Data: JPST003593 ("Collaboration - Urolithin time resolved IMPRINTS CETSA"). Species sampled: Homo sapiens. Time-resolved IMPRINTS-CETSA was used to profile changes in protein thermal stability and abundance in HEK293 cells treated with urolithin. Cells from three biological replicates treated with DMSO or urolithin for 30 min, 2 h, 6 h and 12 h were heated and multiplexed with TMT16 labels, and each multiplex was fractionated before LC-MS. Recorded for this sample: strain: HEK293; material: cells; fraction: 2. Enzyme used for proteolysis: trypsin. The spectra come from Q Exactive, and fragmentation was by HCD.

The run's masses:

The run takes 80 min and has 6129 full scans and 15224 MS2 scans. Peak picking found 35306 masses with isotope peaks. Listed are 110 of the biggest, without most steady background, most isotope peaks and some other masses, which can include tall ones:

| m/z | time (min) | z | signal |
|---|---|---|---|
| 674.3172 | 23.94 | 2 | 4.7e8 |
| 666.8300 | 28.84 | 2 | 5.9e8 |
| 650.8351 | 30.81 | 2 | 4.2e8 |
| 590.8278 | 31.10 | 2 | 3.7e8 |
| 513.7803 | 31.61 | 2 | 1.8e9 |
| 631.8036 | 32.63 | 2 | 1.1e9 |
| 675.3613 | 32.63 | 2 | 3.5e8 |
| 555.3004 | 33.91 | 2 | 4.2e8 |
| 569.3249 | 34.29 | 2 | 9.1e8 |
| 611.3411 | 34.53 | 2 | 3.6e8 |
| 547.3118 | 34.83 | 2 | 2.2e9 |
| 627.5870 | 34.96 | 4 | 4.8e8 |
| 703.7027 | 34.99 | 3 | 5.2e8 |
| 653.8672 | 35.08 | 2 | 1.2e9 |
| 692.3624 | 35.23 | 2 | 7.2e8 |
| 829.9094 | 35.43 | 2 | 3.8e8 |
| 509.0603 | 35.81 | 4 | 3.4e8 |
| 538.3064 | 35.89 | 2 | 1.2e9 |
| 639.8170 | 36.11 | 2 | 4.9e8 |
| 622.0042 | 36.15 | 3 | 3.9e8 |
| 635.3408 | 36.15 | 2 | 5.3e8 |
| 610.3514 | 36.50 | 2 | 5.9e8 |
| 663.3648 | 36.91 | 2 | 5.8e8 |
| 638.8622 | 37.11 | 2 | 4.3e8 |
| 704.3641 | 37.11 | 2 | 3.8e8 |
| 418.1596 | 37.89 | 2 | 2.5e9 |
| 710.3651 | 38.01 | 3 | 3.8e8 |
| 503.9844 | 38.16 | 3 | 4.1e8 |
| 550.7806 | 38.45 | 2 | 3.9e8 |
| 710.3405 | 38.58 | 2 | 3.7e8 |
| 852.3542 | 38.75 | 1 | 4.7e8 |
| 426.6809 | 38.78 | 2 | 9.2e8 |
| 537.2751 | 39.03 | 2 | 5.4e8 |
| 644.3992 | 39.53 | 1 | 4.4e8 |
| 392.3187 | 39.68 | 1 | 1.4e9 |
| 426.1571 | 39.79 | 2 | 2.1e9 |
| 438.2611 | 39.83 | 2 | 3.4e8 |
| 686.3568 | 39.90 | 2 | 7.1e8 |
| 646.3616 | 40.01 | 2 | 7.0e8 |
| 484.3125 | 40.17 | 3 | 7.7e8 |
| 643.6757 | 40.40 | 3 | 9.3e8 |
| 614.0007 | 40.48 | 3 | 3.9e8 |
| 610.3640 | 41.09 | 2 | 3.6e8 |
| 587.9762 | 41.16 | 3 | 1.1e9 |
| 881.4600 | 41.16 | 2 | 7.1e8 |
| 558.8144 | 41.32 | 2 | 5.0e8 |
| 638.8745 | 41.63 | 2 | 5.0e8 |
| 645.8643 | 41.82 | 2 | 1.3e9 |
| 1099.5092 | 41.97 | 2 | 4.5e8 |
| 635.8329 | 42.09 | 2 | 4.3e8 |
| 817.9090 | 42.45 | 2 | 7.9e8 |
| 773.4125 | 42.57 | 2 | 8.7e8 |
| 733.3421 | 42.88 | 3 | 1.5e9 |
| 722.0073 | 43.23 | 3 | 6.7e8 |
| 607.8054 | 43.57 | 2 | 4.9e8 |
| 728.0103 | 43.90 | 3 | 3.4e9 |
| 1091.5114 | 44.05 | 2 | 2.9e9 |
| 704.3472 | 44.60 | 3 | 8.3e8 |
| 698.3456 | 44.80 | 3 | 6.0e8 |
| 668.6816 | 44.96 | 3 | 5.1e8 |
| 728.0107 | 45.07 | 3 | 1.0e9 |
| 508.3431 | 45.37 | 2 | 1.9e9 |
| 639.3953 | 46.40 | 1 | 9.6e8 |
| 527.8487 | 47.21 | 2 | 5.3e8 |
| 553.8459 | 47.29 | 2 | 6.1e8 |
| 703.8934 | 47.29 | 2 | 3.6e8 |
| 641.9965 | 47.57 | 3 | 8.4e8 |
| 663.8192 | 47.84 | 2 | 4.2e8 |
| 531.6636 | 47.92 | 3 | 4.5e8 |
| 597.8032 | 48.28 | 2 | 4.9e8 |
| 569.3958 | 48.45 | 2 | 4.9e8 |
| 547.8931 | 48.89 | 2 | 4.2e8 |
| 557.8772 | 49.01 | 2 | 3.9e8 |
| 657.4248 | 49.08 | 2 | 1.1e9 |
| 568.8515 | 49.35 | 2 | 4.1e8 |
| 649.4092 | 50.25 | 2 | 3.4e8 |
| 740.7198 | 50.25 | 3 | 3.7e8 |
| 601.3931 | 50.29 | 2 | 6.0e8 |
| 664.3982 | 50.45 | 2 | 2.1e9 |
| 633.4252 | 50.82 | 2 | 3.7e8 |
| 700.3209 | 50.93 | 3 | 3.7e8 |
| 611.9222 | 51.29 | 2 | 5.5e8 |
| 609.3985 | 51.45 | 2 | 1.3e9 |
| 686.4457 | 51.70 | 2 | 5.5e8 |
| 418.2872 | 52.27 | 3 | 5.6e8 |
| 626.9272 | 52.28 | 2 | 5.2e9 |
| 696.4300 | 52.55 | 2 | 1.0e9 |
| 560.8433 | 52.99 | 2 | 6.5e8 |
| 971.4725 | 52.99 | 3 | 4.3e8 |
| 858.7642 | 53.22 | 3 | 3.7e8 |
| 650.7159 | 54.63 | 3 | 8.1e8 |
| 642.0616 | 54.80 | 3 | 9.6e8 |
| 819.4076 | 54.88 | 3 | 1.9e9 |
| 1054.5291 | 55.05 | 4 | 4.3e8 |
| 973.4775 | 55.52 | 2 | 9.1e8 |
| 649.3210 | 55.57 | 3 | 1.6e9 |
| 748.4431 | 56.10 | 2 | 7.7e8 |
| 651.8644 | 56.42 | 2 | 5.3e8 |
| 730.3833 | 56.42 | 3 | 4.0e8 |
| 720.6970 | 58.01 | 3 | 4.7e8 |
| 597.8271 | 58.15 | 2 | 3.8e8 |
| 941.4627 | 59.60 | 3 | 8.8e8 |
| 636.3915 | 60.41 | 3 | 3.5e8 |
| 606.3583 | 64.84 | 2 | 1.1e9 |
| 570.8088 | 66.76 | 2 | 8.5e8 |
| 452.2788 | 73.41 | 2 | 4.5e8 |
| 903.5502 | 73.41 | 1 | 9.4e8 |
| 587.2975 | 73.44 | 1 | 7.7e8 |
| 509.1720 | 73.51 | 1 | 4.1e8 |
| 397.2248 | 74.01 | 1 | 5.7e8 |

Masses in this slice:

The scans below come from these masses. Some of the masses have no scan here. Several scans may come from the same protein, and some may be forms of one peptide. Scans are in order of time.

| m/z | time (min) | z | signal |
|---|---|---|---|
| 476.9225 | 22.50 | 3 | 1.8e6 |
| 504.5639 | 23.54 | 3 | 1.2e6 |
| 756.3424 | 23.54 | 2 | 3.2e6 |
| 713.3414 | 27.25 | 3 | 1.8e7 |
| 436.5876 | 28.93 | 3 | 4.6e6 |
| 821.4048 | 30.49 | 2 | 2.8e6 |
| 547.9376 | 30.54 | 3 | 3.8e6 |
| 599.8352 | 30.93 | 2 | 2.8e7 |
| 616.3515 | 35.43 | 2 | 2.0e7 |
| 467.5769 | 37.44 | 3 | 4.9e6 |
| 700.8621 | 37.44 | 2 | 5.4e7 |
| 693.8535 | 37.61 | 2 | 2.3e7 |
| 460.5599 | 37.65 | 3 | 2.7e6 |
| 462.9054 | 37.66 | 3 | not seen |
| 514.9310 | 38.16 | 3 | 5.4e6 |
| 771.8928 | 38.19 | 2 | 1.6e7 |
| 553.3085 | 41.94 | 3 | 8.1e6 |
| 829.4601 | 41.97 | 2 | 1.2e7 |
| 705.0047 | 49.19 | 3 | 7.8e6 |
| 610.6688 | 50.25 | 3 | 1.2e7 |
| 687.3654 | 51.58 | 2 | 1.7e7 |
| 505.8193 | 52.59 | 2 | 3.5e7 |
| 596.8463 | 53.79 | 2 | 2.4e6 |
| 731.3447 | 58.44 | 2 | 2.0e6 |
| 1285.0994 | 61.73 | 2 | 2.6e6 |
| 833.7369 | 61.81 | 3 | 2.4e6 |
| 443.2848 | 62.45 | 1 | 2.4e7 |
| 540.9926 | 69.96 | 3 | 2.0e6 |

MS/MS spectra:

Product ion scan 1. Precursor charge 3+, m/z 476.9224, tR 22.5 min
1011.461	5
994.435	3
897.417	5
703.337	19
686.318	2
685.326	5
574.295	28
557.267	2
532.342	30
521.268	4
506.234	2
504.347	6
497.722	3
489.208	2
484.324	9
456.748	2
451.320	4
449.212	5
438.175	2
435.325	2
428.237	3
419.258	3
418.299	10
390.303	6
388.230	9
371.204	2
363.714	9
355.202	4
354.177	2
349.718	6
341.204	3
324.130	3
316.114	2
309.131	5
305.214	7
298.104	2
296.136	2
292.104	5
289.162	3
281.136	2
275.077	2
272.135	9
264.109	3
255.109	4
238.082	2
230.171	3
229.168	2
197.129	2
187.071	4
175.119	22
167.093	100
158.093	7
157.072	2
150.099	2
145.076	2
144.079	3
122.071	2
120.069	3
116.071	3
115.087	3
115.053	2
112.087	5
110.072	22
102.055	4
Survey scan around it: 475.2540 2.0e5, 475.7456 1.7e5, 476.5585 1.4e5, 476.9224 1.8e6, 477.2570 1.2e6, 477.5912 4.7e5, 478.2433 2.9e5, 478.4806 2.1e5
Annotated peaks: immonium E = 102.055, immonium H = 110.072, immonium R-NH3 = 112.087, y1-NH3 = 158.093, y1 = 175.119, int EG = 187.071, y2-NH3 = 272.135, int NH[Carbamidomethyl]-CO = 281.136, y2 = 289.162, int H[Carbamidomethyl]E-CO = 296.136, int EGE-H2O = 298.104, cleaved tag = 305.214, int NH[Carbamidomethyl] = 309.131, int EGE = 316.114, int H[Carbamidomethyl]E = 324.130, b3-NH3²⁺ = 355.202, b3²⁺ = 363.714, y3-NH3 = 371.204, y3 = 388.230, a1 = 390.303, b1 = 418.299, b4²⁺ = 428.237, int NH[Carbamidomethyl]E = 438.175, y7²⁺ = 449.212, b5²⁺ = 456.748, y8-NH3²⁺ = 497.722, a2 = 504.347, y8²⁺ = 506.234, b6²⁺ = 521.268, b2 = 532.342, y5-NH3 = 557.267, y5 = 574.295, y6-H2O = 685.326, y6 = 703.337, y7 = 897.417, y8-NH3 = 994.435, y8 = 1011.461
ID: [TMTpro]-INH[Carbamidomethyl]EGEVNR (90%)

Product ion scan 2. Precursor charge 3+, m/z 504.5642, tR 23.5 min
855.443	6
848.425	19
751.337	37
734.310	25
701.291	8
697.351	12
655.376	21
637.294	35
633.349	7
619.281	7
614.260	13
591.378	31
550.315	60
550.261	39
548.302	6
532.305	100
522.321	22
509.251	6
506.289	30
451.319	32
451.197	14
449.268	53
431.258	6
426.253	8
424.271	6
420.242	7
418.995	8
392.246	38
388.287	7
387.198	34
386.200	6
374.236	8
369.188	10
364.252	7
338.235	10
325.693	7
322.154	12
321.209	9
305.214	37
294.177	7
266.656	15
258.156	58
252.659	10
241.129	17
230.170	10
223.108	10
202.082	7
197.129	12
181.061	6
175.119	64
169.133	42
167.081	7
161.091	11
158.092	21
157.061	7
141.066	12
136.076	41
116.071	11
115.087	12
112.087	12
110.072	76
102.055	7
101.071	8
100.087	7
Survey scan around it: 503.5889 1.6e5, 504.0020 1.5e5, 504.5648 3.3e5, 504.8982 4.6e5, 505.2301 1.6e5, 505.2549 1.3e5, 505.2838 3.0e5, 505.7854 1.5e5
Annotated peaks: immonium E = 102.055, immonium R-NH3 = 112.087, immonium Y = 136.076, y1-NH3 = 158.092, y1 = 175.119, y2-CH4SO = 258.156, cleaved tag = 305.214, y2 = 322.154, a1 = 364.252, y3-CH4SO = 387.198, b1 = 392.246, b2-H2O = 431.258, b2 = 449.268, y3 = 451.197, a3 = 522.321, b3-H2O = 532.305, y4-CH4SO = 550.261, b3 = 550.315, y4 = 614.260, b4-CH4SO = 633.349, y5-CH4SO = 637.294, b4 = 697.351, y5 = 701.291, y6-CH4SO = 751.337
ID: [TMTpro]-SGTM[Oxidation]NSYEM[Oxidation]R (99%)

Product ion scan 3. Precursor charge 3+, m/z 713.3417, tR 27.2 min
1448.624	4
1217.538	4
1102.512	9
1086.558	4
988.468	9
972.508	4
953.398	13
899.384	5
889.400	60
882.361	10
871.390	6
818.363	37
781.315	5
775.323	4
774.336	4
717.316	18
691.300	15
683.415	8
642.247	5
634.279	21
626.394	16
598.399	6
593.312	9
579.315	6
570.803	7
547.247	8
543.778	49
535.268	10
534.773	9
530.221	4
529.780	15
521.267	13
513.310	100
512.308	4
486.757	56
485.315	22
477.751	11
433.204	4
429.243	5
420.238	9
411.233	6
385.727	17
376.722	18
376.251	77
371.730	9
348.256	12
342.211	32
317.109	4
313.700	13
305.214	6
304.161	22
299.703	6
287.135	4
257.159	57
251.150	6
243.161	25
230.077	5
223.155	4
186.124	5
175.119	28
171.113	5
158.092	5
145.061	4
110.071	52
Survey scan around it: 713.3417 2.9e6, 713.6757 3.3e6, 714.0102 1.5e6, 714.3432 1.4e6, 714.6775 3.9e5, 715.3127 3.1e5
Annotated peaks: immonium H = 110.071, int GS = 145.061, y1-NH3 = 158.092, int LG = 171.113, y1 = 175.119, int HL-CO = 223.155, int DN = 230.077, int HL = 251.150, b2²⁺ = 257.159, y2-NH3 = 287.135, y2 = 304.161, cleaved tag = 305.214, b3²⁺ = 313.700, int SDN = 317.109, b4²⁺ = 342.211, a1 = 348.256, b1 = 376.251, b5-H2O²⁺ = 376.722, b5²⁺ = 385.727, b6-H2O²⁺ = 420.238, b6²⁺ = 429.243, y3 = 433.204, b7-H2O²⁺ = 477.751, a2 = 485.315, b7²⁺ = 486.757, b2 = 513.310, y4-NH3 = 530.221, b8-H2O²⁺ = 534.773, b8-NH3²⁺ = 535.268, b8²⁺ = 543.778, y4 = 547.247, b9²⁺ = 593.312, a3 = 598.399, b3 = 626.394, y5 = 634.279, b4 = 683.415, y6-CH4SO = 717.316, y6 = 781.315, y7-CH4SO = 818.363, y7 = 882.361, y8-CH4SO = 889.400, y8 = 953.398, b7 = 972.508, y9-CH4SO = 988.468, b8 = 1086.558, y10-CH4SO = 1102.512, y11-CH4SO = 1217.538, y14-CH4SO = 1448.624
ID: [TMTpro]-AHLGSSDNVATM[Oxidation]SNEER (99%)

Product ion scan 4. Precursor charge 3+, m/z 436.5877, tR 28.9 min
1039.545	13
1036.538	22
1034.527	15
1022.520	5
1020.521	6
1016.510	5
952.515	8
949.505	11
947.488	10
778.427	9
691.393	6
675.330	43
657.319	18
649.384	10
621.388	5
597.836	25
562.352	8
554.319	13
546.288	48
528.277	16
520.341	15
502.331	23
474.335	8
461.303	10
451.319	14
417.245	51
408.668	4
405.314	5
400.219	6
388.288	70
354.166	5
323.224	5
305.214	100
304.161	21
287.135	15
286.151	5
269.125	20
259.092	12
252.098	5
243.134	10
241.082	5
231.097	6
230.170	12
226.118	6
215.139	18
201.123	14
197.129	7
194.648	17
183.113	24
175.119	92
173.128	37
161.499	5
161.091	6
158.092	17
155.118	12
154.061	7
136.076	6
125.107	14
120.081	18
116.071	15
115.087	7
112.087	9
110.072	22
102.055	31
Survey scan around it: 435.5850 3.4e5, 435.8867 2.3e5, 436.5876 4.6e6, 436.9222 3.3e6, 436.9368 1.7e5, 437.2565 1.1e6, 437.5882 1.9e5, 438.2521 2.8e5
Annotated peaks: immonium E = 102.055, immonium R-NH3 = 112.087, y1-NH3 = 158.092, a2 = 173.128, y1 = 175.119, b2-H2O = 183.113, b2 = 201.123, int EI-CO = 215.139, int EE-CO = 231.097, int EE-H2O = 241.082, int EI = 243.134, int EE = 259.092, y2-H2O = 286.151, y2-NH3 = 287.135, y2 = 304.161, cleaved tag = 305.214, y3-NH3 = 400.219, y3 = 417.245, int SK[TMTpro]-H2O = 502.331, int SK[TMTpro] = 520.341, y4-H2O = 528.277, y4 = 546.288, y6²⁺ = 554.319, int K[TMTpro]E = 562.352, y7²⁺ = 597.836, int SK[TMTpro]E = 649.384, y5-H2O = 657.319, y5 = 675.330, int K[TMTpro]EE = 691.393, int SK[TMTpro]EE = 778.427
ID: LSK[TMTpro]EEIER (99%)

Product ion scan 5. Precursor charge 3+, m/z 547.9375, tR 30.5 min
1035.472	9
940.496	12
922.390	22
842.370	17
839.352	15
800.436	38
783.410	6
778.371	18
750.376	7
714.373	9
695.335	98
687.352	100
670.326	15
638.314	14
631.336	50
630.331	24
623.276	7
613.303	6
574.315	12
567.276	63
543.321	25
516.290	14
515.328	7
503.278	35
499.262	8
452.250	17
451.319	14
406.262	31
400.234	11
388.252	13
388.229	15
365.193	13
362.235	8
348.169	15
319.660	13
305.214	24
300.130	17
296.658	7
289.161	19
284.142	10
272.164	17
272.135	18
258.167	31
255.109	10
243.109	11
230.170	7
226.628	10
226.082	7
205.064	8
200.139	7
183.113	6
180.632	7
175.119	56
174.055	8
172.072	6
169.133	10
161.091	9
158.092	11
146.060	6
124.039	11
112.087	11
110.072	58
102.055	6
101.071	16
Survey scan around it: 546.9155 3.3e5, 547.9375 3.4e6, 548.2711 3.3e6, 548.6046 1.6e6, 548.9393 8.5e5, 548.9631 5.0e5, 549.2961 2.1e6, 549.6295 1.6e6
Annotated peaks: immonium Q = 101.071, immonium R-NH3 = 112.087, y1-NH3 = 158.092, int GN = 172.072, y1 = 175.119, int GM[Oxidation] = 205.064, int NQ = 243.109, y2-NH3 = 272.135, y2 = 289.161, int GNQ = 300.130, cleaved tag = 305.214, y3 = 388.229, b1 = 452.250, y4-NH3 = 499.262, b2-CH4SO = 503.278, y4 = 516.290, b2 = 567.276, b3-CH4SO = 574.315, y5-NH3 = 613.303, y5 = 630.331, b4-CH4SO = 631.336, b3 = 638.314, y6-NH3 = 670.326, y6 = 687.352, b4 = 695.335, b5-CH4SO = 778.371, y7-NH3 = 783.410, y7 = 800.436, b5 = 842.370, y9-CH4SO = 940.496
ID: [TMTpro]-M[Oxidation]DAGM[Oxidation]IGNQVNR (99%)

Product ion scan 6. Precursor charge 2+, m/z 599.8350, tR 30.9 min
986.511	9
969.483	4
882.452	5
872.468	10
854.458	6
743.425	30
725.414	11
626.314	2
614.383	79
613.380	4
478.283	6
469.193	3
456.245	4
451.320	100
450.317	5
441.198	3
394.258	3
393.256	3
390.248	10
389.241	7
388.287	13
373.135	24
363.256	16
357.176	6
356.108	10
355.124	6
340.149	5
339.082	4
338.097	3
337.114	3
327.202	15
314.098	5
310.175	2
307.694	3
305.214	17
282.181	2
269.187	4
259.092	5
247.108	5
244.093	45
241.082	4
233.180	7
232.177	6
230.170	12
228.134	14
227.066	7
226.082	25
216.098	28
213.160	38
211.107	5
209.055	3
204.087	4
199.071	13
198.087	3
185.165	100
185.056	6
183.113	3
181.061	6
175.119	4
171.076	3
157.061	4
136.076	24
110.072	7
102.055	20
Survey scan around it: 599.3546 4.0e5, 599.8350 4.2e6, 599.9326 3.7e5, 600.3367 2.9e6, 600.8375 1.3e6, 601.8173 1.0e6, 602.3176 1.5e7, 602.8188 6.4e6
Annotated peaks: immonium E = 102.055, immonium Y = 136.076, a2 = 185.165, b2 = 213.160, int NE-CO = 216.098, int NE-H2O = 226.082, int IN = 228.134, int EE-H2O = 241.082, int NE = 244.093, int EE = 259.092, cleaved tag = 305.214, b3-NH3 = 310.175, b3 = 327.202, int NEE-H2O = 355.124, int INE = 357.176, int NEE = 373.135, y1 = 451.320, b4 = 456.245, y2 = 614.383, y3-H2O = 725.414, y3 = 743.425, y4-H2O = 854.458, y4 = 872.468, y5-NH3 = 969.483, y5 = 986.511
ID: VINEEYK[TMTpro] (98%)

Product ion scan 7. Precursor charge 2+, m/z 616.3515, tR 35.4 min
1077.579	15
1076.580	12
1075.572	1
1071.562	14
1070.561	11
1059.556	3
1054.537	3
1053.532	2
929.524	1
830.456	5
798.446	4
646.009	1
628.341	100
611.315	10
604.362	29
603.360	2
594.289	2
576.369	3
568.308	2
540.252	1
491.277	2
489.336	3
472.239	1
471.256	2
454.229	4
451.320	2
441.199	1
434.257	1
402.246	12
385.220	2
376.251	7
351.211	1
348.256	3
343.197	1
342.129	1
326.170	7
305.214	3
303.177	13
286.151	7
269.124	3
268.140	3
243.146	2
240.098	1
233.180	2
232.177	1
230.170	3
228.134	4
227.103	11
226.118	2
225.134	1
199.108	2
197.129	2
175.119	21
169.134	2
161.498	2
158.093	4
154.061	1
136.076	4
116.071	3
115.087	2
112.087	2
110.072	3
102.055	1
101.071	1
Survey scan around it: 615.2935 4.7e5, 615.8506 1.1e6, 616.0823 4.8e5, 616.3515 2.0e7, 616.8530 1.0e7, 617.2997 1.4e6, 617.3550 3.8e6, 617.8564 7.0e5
Annotated peaks: immonium Q = 101.071, immonium E = 102.055, immonium R-NH3 = 112.087, y1-NH3 = 158.093, y1 = 175.119, int PE-CO = 199.108, int PE = 227.103, int VQ = 228.134, y2-NH3 = 286.151, y2 = 303.177, cleaved tag = 305.214, int PEV = 326.170, y3-NH3 = 385.220, y3 = 402.246, b1 = 434.257, int PEVQ = 454.229, b2 = 491.277, a3 = 576.369, b3 = 604.362, y5-NH3 = 611.315, y5 = 628.341, y7 = 798.446, b5 = 830.456, b6 = 929.524
ID: [TMTpro]-EGLPEVQR (50%) or [TMTpro]-EGLPVEQR (25%)

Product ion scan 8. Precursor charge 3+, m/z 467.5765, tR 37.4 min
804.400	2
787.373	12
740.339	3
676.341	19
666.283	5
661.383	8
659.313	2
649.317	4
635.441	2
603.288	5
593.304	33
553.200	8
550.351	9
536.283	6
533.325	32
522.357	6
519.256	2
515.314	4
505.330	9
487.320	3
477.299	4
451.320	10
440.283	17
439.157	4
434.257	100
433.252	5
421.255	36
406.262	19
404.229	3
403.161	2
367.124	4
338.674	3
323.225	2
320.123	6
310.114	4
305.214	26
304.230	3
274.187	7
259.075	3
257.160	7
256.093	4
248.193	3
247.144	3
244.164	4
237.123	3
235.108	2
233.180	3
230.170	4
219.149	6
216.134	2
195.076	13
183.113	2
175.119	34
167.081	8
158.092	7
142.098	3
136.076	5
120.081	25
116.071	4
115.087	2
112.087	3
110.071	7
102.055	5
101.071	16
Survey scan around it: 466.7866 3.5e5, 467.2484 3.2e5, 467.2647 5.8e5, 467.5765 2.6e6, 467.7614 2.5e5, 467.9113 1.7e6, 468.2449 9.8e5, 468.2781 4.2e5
Annotated peaks: immonium Q = 101.071, immonium E = 102.055, immonium R-NH3 = 112.087, immonium F = 120.081, y1-NH3 = 158.092, y1 = 175.119, int FV-CO = 219.149, int FV = 247.144, y2-NH3 = 257.160, y2 = 274.187, cleaved tag = 305.214, int GDF = 320.123, y3-NH3 = 404.229, a1 = 406.262, y3 = 421.255, b1 = 434.257, a2 = 505.330, b2-H2O = 515.314, y4-NH3 = 519.256, b2 = 533.325, y4 = 536.283, y5 = 593.304, b3 = 661.383, y6-CH4SO = 676.341, y6 = 740.339, y7-CH4SO = 804.400
ID: [TMTpro]-EVQM[Oxidation]GDFVR (99%)

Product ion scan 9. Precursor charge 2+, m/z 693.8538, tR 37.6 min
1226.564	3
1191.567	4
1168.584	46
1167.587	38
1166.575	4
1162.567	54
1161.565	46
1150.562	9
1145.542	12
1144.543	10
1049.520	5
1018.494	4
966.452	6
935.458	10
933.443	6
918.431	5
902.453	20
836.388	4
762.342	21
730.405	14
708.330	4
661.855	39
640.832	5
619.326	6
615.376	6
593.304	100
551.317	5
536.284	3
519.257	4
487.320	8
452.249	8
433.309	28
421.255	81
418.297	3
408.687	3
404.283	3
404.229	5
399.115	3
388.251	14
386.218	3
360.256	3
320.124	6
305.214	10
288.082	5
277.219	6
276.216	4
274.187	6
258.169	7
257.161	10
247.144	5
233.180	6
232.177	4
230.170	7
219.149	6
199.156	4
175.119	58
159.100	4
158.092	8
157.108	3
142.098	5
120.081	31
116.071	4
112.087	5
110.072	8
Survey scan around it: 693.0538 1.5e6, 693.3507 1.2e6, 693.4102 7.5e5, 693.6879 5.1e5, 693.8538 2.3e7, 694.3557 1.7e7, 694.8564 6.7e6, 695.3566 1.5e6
Annotated peaks: immonium R-NH3 = 112.087, immonium F = 120.081, y1-H2O = 157.108, y1-NH3 = 158.092, y1 = 175.119, int FV-CO = 219.149, int FV = 247.144, y2-NH3 = 257.161, y2 = 274.187, int DGD = 288.082, cleaved tag = 305.214, int GDF = 320.124, y3-NH3 = 404.229, y3 = 421.255, b1 = 452.249, b2-CH4SO = 487.320, y4-NH3 = 519.257, y4 = 536.284, b2 = 551.317, y5 = 593.304, b3-CH4SO = 615.376, prec-CH4SO²⁺ = 661.855, y6 = 708.330, b4-CH4SO = 730.405, y7 = 836.388, b6-CH4SO = 902.453, y8-NH3 = 918.431, y8 = 935.458, b6 = 966.452, b7-CH4SO = 1049.520
ID: [TMTpro]-M[Oxidation]VQDGDFVR (99%)

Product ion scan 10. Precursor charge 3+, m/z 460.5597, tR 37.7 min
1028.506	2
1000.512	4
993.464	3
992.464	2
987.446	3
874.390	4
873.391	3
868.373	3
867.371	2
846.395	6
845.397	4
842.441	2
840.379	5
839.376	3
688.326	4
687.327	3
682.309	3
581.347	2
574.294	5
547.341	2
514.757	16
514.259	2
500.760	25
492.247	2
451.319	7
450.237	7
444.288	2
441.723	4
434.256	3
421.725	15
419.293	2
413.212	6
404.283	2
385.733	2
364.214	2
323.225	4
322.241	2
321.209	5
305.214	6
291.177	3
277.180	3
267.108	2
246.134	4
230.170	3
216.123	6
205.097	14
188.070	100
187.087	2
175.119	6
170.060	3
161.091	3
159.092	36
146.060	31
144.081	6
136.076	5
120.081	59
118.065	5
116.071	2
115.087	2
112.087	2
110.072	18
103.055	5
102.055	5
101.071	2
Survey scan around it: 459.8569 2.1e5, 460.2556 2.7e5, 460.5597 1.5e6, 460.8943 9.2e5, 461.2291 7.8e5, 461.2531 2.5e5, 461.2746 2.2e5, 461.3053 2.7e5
Annotated peaks: immonium E = 102.055, immonium H = 110.072, immonium R-NH3 = 112.087, immonium F = 120.081, immonium W = 159.092, y1-H2O = 187.087, y1 = 205.097, b2-NH3²⁺ = 291.177, cleaved tag = 305.214, b3²⁺ = 364.214, b4-NH3²⁺ = 413.212, b4²⁺ = 421.725, b5-NH3²⁺ = 441.723, b5²⁺ = 450.237, b6²⁺ = 514.757, b2-NH3 = 581.347, b4 = 842.441, a6 = 1000.512, b6 = 1028.506
ID: [TMTpro]-RHEDGEFW (98%)

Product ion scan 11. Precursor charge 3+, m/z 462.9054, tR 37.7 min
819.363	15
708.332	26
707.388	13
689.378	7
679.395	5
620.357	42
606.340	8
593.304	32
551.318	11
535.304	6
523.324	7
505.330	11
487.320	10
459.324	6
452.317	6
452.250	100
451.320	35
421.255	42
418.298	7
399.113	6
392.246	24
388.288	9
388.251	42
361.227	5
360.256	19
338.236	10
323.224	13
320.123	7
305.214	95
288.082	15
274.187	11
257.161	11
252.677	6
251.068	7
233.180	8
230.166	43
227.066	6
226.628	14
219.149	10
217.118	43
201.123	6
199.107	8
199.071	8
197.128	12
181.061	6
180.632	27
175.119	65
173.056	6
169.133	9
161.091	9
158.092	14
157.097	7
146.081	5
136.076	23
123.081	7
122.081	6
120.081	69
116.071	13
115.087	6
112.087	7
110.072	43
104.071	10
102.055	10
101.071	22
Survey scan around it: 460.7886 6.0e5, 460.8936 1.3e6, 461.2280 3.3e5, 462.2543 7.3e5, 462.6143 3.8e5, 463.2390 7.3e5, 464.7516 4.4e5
The same neutral mass as scan 9, at another charge and at about the same time. Shared peaks include scan 9's b1, b2, y1, y2, y3, y5 and y6.
Annotated peaks: immonium Q = 101.071, immonium R-NH3 = 112.087, immonium F = 120.081, y1-NH3 = 158.092, y1 = 175.119, y2-NH3 = 257.161, y2 = 274.187, int DGD = 288.082, cleaved tag = 305.214, int GDF = 320.123, y3 = 421.255, b1 = 452.250, b2-CH4SO = 487.320, a2 = 523.324, b2 = 551.318, y5 = 593.304, y6 = 708.332, y7-NH3 = 819.363
ID: [TMTpro]-M[Oxidation]VQDGDFVR (99%)

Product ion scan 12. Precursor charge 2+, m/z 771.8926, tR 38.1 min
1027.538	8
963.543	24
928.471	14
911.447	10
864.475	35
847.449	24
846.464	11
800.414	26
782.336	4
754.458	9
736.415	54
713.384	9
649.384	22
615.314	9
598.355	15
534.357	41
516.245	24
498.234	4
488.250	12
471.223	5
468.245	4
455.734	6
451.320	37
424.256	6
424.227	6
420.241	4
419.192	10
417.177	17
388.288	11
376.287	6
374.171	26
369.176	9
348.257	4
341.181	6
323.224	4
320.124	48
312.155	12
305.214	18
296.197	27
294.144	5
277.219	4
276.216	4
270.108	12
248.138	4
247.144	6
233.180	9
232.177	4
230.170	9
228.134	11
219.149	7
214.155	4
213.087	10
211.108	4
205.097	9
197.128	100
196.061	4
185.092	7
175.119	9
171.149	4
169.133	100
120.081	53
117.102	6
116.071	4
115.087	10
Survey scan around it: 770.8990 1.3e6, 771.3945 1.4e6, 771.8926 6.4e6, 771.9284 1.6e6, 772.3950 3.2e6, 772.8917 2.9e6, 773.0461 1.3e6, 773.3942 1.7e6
Annotated peaks: immonium F = 120.081, b2 = 205.097, int GDP = 270.108, int PVV = 296.197, cleaved tag = 305.214, int DPV = 312.155, b3 = 320.124, int GDPV = 369.176, b4 = 417.177, int PVVQ = 424.256, y1 = 451.320, y5-H2O²⁺ = 455.734, a5 = 488.250, b5-H2O = 498.234, b5 = 516.245, y2-CH4SO = 534.357, y2 = 598.355, b6 = 615.314, y3-CH4SO = 649.384, y3 = 713.384, y4-CH4SO = 736.415, y4 = 800.414, y5-CH4SO = 864.475, y5-NH3 = 911.447, y5 = 928.471, y6-CH4SO = 963.543, y6 = 1027.538
ID: FGDPVVQSDM[Oxidation]K[TMTpro] (99%)

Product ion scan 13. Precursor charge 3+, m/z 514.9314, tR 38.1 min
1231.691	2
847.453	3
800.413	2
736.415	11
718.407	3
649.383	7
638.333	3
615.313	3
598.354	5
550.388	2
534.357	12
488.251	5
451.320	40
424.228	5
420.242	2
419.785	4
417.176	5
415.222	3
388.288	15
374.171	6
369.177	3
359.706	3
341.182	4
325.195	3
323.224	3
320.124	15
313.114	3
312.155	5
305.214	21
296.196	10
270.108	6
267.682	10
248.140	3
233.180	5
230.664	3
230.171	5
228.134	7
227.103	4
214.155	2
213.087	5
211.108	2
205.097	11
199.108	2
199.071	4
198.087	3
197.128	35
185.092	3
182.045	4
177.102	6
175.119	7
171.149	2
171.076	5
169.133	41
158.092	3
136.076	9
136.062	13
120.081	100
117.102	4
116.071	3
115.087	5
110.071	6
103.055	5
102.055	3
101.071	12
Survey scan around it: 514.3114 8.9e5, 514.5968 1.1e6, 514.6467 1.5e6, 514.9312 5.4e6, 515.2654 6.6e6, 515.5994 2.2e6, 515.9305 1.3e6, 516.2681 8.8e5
Same neutral mass as scan 12, at another charge and at about the same time. Recurring here: that scan's b2, b3, b4, b6, y1, y2 and y4.
Annotated peaks: immonium Q = 101.071, immonium F = 120.081, a2 = 177.102, b2 = 205.097, int GDP = 270.108, int PVV = 296.196, cleaved tag = 305.214, int DPV = 312.155, b3 = 320.124, int GDPV = 369.177, b4 = 417.176, y1 = 451.320, y2-CH4SO = 534.357, y2 = 598.354, b6 = 615.313, y3-CH4SO = 649.383, y4-CH4SO = 736.415, y4 = 800.413
ID: FGDPVVQSDM[Oxidation]K[TMTpro] (99%)

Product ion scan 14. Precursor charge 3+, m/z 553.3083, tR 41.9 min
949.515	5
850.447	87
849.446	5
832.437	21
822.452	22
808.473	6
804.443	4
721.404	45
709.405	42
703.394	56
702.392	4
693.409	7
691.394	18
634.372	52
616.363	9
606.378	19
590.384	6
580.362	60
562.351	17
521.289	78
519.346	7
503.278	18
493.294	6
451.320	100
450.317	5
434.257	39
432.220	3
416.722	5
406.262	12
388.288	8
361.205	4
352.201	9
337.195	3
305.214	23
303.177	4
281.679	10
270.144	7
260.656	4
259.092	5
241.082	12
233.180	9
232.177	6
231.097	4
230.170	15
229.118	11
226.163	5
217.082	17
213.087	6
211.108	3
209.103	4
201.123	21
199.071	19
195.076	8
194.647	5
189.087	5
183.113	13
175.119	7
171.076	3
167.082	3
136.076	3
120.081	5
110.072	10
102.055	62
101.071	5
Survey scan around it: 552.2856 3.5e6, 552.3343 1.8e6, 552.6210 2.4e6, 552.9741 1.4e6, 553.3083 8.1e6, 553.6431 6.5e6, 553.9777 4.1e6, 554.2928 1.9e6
Annotated peaks: immonium E = 102.055, int SL-H2O = 183.113, int SE-CO = 189.087, int SE-H2O = 199.071, int SL = 201.123, int EV-H2O = 211.108, int SE = 217.082, y1²⁺ = 226.163, int EV = 229.118, int EE-CO = 231.097, int EE-H2O = 241.082, int EE = 259.092, y2-H2O²⁺ = 281.679, cleaved tag = 305.214, a1 = 406.262, b1 = 434.257, y1 = 451.320, a2 = 493.294, b2-H2O = 503.278, b2 = 521.289, y2-H2O = 562.351, y2 = 580.362, a3 = 606.378, b3-H2O = 616.363, b3 = 634.372, y3-H2O = 691.394, a4 = 693.409, b4-H2O = 703.394, y3 = 709.405, b4 = 721.404, y4 = 808.473, a5 = 822.452, b5-H2O = 832.437, b5 = 850.447, b6 = 949.515
ID: [TMTpro]-ESLSEVEEK[TMTpro] (99%)

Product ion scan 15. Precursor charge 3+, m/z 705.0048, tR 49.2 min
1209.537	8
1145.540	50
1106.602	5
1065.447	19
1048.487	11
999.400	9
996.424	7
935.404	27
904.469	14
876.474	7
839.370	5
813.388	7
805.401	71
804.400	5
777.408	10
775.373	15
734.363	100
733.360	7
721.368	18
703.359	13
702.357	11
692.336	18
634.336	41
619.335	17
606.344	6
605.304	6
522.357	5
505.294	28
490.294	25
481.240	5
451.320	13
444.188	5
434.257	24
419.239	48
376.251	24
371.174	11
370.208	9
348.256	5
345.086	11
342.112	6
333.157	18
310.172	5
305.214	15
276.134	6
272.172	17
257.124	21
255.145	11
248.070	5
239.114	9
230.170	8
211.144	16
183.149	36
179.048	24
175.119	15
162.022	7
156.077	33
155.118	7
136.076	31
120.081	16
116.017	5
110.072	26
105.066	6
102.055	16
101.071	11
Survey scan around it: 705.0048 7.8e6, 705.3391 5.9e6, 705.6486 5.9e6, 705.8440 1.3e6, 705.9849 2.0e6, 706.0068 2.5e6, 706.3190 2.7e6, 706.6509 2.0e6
Annotated peaks: immonium E = 102.055, immonium F = 120.081, y1 = 175.119, y2-NH3 = 255.145, y2 = 272.172, cleaved tag = 305.214, a1 = 348.256, int PLC[Carbamidomethyl] = 371.174, b1 = 376.251, y3 = 419.239, b2 = 490.294, y5 = 605.304, b3 = 619.335, y6 = 692.336, b4 = 734.363, y7-CH4SO = 775.373, a5 = 777.408, b5 = 805.401, y7 = 839.370, a6 = 876.474, b6 = 904.469, y8-CH4SO = 935.404, y8 = 999.400, y9-CH4SO = 1048.487, y10-CH4SO = 1145.540, y10 = 1209.537
ID: [TMTpro]-ANEDAVPLC[Carbamidomethyl]M[Oxidation]SADFPR (99%)

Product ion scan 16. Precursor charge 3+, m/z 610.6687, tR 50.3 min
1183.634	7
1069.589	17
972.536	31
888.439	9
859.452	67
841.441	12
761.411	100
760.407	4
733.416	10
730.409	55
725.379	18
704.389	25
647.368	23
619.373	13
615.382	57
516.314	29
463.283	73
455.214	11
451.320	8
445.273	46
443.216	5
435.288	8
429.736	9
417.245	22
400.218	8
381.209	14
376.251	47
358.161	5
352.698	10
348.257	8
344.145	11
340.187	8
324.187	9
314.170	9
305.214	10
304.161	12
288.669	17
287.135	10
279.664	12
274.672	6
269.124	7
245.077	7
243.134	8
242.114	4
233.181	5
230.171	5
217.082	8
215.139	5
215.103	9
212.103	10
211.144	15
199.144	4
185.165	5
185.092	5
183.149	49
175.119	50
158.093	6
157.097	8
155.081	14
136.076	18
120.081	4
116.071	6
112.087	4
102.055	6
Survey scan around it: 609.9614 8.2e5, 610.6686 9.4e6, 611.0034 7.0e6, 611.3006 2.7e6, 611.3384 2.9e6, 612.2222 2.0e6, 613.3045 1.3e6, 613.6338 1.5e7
Annotated peaks: immonium E = 102.055, immonium R-NH3 = 112.087, int GP = 155.081, int P[Oxidation]A-CO = 157.097, y1-NH3 = 158.093, y1 = 175.119, int PL-CO = 183.149, int P[Oxidation]A = 185.092, int VV = 199.144, int PL = 211.144, int GGP = 212.103, int DV = 215.103, int LE-CO = 215.139, int ED-CO = 217.082, int P[Oxidation]AG = 242.114, int LE = 243.134, int ED = 245.077, y2-NH3 = 287.135, y2 = 304.161, cleaved tag = 305.214, int DVV = 314.170, int PLE = 340.187, int EDV = 344.145, a1 = 348.257, int LED = 358.161, b1 = 376.251, y3-NH3 = 400.218, y3 = 417.245, a2 = 435.288, int EDVV = 443.216, b2-H2O = 445.273, int PLED = 455.214, b2 = 463.283, y4 = 516.314, y5 = 615.382, a4 = 619.373, b4 = 647.368, b5 = 704.389, y6 = 730.409, a6 = 733.416, b6 = 761.411, y7-H2O = 841.441, y7 = 859.452, y8 = 972.536, y9 = 1069.589, y11 = 1183.634
ID: [TMTpro]-ASP[Oxidation]AGGPLEDVVIER (75%)

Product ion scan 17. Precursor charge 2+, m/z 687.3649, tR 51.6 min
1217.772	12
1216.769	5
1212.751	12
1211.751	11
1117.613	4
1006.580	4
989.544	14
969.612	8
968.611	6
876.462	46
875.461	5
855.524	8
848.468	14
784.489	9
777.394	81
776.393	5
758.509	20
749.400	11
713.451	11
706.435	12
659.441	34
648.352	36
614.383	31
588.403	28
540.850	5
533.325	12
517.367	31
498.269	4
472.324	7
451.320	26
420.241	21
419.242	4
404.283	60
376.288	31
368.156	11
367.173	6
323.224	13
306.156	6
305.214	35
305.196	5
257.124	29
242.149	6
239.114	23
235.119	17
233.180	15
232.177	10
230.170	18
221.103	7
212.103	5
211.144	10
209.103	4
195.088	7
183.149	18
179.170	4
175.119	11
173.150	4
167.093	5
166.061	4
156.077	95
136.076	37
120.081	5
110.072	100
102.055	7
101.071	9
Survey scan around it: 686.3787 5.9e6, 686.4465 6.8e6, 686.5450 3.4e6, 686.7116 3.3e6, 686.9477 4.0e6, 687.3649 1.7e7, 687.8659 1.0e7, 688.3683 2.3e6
Annotated peaks: immonium Q = 101.071, immonium E = 102.055, immonium H = 110.072, y1 = 156.077, y2-H2O = 239.114, int LQ = 242.149, y2 = 257.124, cleaved tag = 305.214, y3-H2O = 367.173, y3-NH3 = 368.156, b1 = 420.241, y4 = 498.269, b2 = 533.325, b3 = 648.352, a4 = 749.400, b4 = 777.394, a5 = 848.468, b5 = 876.462, b6 = 989.544, b7 = 1117.613
ID: [TMTpro]-DLDEVLQTH (99%)

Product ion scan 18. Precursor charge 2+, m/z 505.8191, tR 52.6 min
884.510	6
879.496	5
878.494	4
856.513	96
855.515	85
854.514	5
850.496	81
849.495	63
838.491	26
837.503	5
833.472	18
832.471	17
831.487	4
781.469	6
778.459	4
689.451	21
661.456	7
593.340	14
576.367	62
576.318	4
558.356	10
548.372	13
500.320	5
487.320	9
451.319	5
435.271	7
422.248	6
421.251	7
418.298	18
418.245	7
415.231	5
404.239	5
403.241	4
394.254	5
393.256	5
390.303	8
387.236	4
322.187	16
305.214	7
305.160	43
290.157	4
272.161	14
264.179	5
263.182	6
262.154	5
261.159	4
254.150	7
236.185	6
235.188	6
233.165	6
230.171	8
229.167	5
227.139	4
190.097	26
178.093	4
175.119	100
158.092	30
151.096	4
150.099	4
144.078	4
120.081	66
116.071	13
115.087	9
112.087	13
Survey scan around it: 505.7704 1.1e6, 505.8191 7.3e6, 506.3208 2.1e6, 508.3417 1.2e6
Annotated peaks: nothing assigned
ID: no peptide assigned

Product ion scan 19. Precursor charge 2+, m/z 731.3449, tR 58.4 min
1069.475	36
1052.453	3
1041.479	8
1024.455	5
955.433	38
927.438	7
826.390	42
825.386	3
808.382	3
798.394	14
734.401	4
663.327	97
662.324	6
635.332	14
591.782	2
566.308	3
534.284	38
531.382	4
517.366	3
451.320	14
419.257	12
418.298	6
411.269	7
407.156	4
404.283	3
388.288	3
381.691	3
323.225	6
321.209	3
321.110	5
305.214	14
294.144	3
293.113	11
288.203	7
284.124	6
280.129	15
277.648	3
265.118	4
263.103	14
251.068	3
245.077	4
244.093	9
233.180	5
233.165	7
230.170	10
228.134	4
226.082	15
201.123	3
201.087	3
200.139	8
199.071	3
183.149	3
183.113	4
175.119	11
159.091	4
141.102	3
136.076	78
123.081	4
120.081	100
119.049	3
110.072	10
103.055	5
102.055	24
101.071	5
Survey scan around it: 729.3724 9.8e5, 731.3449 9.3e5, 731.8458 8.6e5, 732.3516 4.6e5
Annotated peaks: immonium E = 102.055, immonium F = 120.081, immonium Y = 136.076, int NL-CO = 200.139, int EN-H2O = 226.082, int NL = 228.134, int EN = 244.093, int DE = 245.077, y2-NH3 = 263.103, int EY-CO = 265.118, y2 = 280.129, int EY = 293.113, cleaved tag = 305.214, int YEN = 407.156, b1 = 419.257, b2 = 534.284, a3 = 635.332, b3 = 663.327, a4 = 798.394, b4-H2O = 808.382, b4 = 826.390, a5 = 927.438, b5 = 955.433, a6 = 1041.479, b6-NH3 = 1052.453, b6 = 1069.475
ID: [TMTpro]-NDEYENLFN (99%)

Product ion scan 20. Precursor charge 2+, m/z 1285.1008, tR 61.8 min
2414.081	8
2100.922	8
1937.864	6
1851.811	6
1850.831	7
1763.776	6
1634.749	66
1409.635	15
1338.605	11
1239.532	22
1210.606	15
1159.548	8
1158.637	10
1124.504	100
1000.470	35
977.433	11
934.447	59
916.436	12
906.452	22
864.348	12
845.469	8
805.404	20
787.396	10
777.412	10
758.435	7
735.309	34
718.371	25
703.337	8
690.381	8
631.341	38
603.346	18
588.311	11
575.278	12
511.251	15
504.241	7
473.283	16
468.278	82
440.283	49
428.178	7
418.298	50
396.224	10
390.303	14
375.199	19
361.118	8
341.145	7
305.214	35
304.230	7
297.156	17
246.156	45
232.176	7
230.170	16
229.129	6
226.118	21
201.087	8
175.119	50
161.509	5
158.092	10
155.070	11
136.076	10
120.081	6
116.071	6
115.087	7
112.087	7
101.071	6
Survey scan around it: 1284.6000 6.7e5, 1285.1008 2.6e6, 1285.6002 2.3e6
Annotated peaks: immonium Q = 101.071, immonium R-NH3 = 112.087, immonium F = 120.081, immonium Y = 136.076, y1-NH3 = 158.092, y1 = 175.119, int AE = 201.087, int PQ = 226.118, y2-NH3 = 229.129, y2 = 246.156, int PQA = 297.156, cleaved tag = 305.214, int EC[Carbamidomethyl]A = 361.118, y3 = 375.199, int PQAV = 396.224, a1 = 440.283, b1 = 468.278, y4 = 504.241, int PQAVD = 511.251, y5 = 575.278, a2 = 603.346, b2 = 631.341, a3 = 690.381, b3 = 718.371, y6 = 735.309, a4 = 777.412, b4-H2O = 787.396, b4 = 805.404, y7 = 864.348, a5 = 906.452, b5-H2O = 916.436, b5 = 934.447, y8 = 977.433, y9 = 1124.504, y10 = 1239.532, y11 = 1338.605, y12 = 1409.635, y14 = 1634.749, y15 = 1763.776, y16 = 1850.831, y17 = 1937.864, y18 = 2100.922
ID: [TMTpro]-YYSSEPQAVDFLEC[Carbamidomethyl]AEEAR picked at isotope +1 (99%)

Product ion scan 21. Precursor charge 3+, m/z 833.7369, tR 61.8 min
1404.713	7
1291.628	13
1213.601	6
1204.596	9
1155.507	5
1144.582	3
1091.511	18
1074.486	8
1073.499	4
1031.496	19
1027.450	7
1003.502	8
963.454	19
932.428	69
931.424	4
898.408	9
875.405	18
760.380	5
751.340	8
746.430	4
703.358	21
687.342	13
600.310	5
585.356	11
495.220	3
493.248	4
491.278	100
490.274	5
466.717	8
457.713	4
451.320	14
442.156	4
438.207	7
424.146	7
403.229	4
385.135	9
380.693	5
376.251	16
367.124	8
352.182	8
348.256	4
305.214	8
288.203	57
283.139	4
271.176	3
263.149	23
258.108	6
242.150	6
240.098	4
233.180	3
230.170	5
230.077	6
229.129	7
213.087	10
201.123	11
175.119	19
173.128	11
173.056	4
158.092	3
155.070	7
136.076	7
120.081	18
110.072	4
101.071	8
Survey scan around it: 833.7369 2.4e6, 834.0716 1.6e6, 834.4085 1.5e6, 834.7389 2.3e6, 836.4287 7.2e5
Annotated peaks: immonium Q = 101.071, immonium F = 120.081, y1-NH3 = 158.092, int DG = 173.056, int LS-CO = 173.128, y1 = 175.119, int LS = 201.123, int DP = 213.087, int GDG = 230.077, int QE-H2O = 240.098, int LQ = 242.150, int QE = 258.108, y2-NH3 = 271.176, y2 = 288.203, cleaved tag = 305.214, a1 = 348.256, b1 = 376.251, int DPDG = 385.135, y3 = 403.229, int PDGDG = 442.156, b2 = 491.278, y5-CH4SO = 600.310, y6-CH4SO = 687.342, b4 = 703.358, y6 = 751.340, b5 = 760.380, b6 = 875.405, y7 = 898.408, b7 = 932.428, y8-CH4SO = 963.454, a8 = 1003.502, y8 = 1027.450, b8 = 1031.496, y9-CH4SO = 1091.511, b9 = 1144.582, y9 = 1155.507, y10-CH4SO = 1204.596, b10-H2O = 1213.601, y11-CH4SO = 1291.628, y12-CH4SO = 1404.713
ID: [TMTpro]-ADPDGDGVLSLQEFSNM[Oxidation]DLR (99%)

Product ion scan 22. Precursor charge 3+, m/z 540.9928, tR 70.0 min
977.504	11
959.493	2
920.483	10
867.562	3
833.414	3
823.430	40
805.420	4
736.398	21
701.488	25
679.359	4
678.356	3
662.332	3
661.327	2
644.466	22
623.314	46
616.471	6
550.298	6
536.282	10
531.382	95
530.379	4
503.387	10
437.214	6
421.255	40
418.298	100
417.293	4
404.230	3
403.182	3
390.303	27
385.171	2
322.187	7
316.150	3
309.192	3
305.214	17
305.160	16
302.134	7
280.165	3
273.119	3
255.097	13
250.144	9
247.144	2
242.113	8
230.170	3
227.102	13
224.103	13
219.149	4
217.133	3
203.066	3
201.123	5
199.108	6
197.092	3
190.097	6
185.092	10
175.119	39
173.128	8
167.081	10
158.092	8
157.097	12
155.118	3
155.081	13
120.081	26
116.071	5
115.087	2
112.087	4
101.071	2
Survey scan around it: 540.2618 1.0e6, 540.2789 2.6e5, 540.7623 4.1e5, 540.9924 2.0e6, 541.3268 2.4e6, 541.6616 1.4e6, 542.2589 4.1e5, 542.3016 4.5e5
Annotated peaks: immonium R-NH3 = 112.087, immonium F = 120.081, int GP = 155.081, int PS-CO = 157.097, y1-NH3 = 158.092, int PS-H2O = 167.081, int SI-CO = 173.128, y1 = 175.119, int PS = 185.092, int SI = 201.123, int SD = 203.066, int VF-CO = 219.149, int GPS-H2O = 224.103, int GPS = 242.113, int VF = 247.144, int SDV = 302.134, y2-NH3 = 305.160, cleaved tag = 305.214, int ISD = 316.150, y2 = 322.187, a1 = 390.303, int SISD = 403.182, y3-NH3 = 404.230, b1 = 418.298, y3 = 421.255, a2 = 503.387, b2 = 531.382, y4 = 536.282, a3 = 616.471, y5 = 623.314, b3 = 644.466, b4 = 701.488, y6 = 736.398, y7-H2O = 805.420, y7 = 823.430, b6-H2O = 867.562, y8 = 920.483, y9-H2O = 959.493, y9 = 977.504
ID: [TMTpro]-LLLGPSISDVFR (99%)

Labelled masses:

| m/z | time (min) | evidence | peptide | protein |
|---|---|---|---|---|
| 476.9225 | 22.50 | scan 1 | [TMTpro]-INH[Carbamidomethyl]EGEVNR | RBBP7 (or a close relative) |
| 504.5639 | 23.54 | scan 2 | [TMTpro]-SGTM[Oxidation]NSYEM[Oxidation]R | CAPN2 |
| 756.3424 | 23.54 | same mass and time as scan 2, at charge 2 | [TMTpro]-SGTM[Oxidation]NSYEM[Oxidation]R | CAPN2 |
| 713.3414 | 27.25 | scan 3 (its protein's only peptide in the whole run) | [TMTpro]-AHLGSSDNVATM[Oxidation]SNEER | FAM169A (rests on one peptide) |
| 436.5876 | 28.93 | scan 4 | LSK[TMTpro]EEIER | HSPA1A (or a close relative) |
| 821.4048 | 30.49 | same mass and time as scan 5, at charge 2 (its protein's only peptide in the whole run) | [TMTpro]-M[Oxidation]DAGM[Oxidation]IGNQVNR | NAA35 (rests on one peptide) |
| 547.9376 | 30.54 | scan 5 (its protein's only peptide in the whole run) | [TMTpro]-M[Oxidation]DAGM[Oxidation]IGNQVNR | NAA35 (rests on one peptide) |
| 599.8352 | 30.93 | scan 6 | VINEEYK[TMTpro] | RBBP7 (or a close relative) |
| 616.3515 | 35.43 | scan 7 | [TMTpro]-EGLPEVQR (uncertain) | - |
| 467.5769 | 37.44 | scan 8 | [TMTpro]-EVQM[Oxidation]GDFVR | FKBP10 |
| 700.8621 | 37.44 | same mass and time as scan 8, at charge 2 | [TMTpro]-EVQM[Oxidation]GDFVR | FKBP10 |
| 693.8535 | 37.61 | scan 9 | [TMTpro]-M[Oxidation]VQDGDFVR | FKBP10 |
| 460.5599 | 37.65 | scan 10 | [TMTpro]-RHEDGEFW | CAPN2 |
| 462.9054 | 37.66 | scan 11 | [TMTpro]-M[Oxidation]VQDGDFVR | FKBP10 |
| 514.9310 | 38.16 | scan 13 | FGDPVVQSDM[Oxidation]K[TMTpro] | HSPA1A |
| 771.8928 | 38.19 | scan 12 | FGDPVVQSDM[Oxidation]K[TMTpro] | HSPA1A |
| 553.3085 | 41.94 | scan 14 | [TMTpro]-ESLSEVEEK[TMTpro] | LRRFIP2 |
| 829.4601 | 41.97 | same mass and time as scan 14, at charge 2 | [TMTpro]-ESLSEVEEK[TMTpro] | LRRFIP2 |
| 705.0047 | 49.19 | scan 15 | [TMTpro]-ANEDAVPLC[Carbamidomethyl]M[Oxidation]SADFPR | FTO |
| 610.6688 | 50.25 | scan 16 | [TMTpro]-ASP[Oxidation]AGGPLEDVVIER (uncertain) | FKBP10, if the peptide is right |
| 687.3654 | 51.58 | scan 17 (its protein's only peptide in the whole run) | [TMTpro]-DLDEVLQTH | SBDS (rests on one peptide) |
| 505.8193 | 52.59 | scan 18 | no label | - |
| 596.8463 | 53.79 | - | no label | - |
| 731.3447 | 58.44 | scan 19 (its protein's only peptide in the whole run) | [TMTpro]-NDEYENLFN | PPA2 (rests on one peptide) |
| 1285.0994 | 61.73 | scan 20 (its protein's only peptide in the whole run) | [TMTpro]-YYSSEPQAVDFLEC[Carbamidomethyl]AEEAR picked at isotope +1 | SERPINB2 (rests on one peptide) |
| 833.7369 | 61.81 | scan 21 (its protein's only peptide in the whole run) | [TMTpro]-ADPDGDGVLSLQEFSNM[Oxidation]DLR | P4HTM (rests on one peptide) |
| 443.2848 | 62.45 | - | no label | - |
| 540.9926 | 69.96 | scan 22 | [TMTpro]-LLLGPSISDVFR | GANAB |

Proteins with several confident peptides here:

- Scans 1 and 6: 2 peptides of Histone-binding protein RBBP7 (RBBP7, Q16576). These scans cover residues 15-21 and 120-128 of its 425 residues. Each could also come from a close relative.
- Scans 2 and 10: 2 peptides of Calpain-2 catalytic subunit (CAPN2, P17655). These scans cover residues 318-325 and 619-628 of its 700 residues.
- Scans 4, 12 and 13: 2 peptides of Heat shock 70 kDa protein 1A (HSPA1A, P0DMV8). These scans cover residues 78-88 and 510-517 of its 641 residues. 1 of the peptides could also come from a close relative.
- Scans 8, 9 and 11: 2 peptides of Peptidyl-prolyl cis-trans isomerase FKBP10 (FKBP10, Q96AY3). These scans cover residues 58-66 and 170-178 of its 582 residues. Scan 16 may belong here too.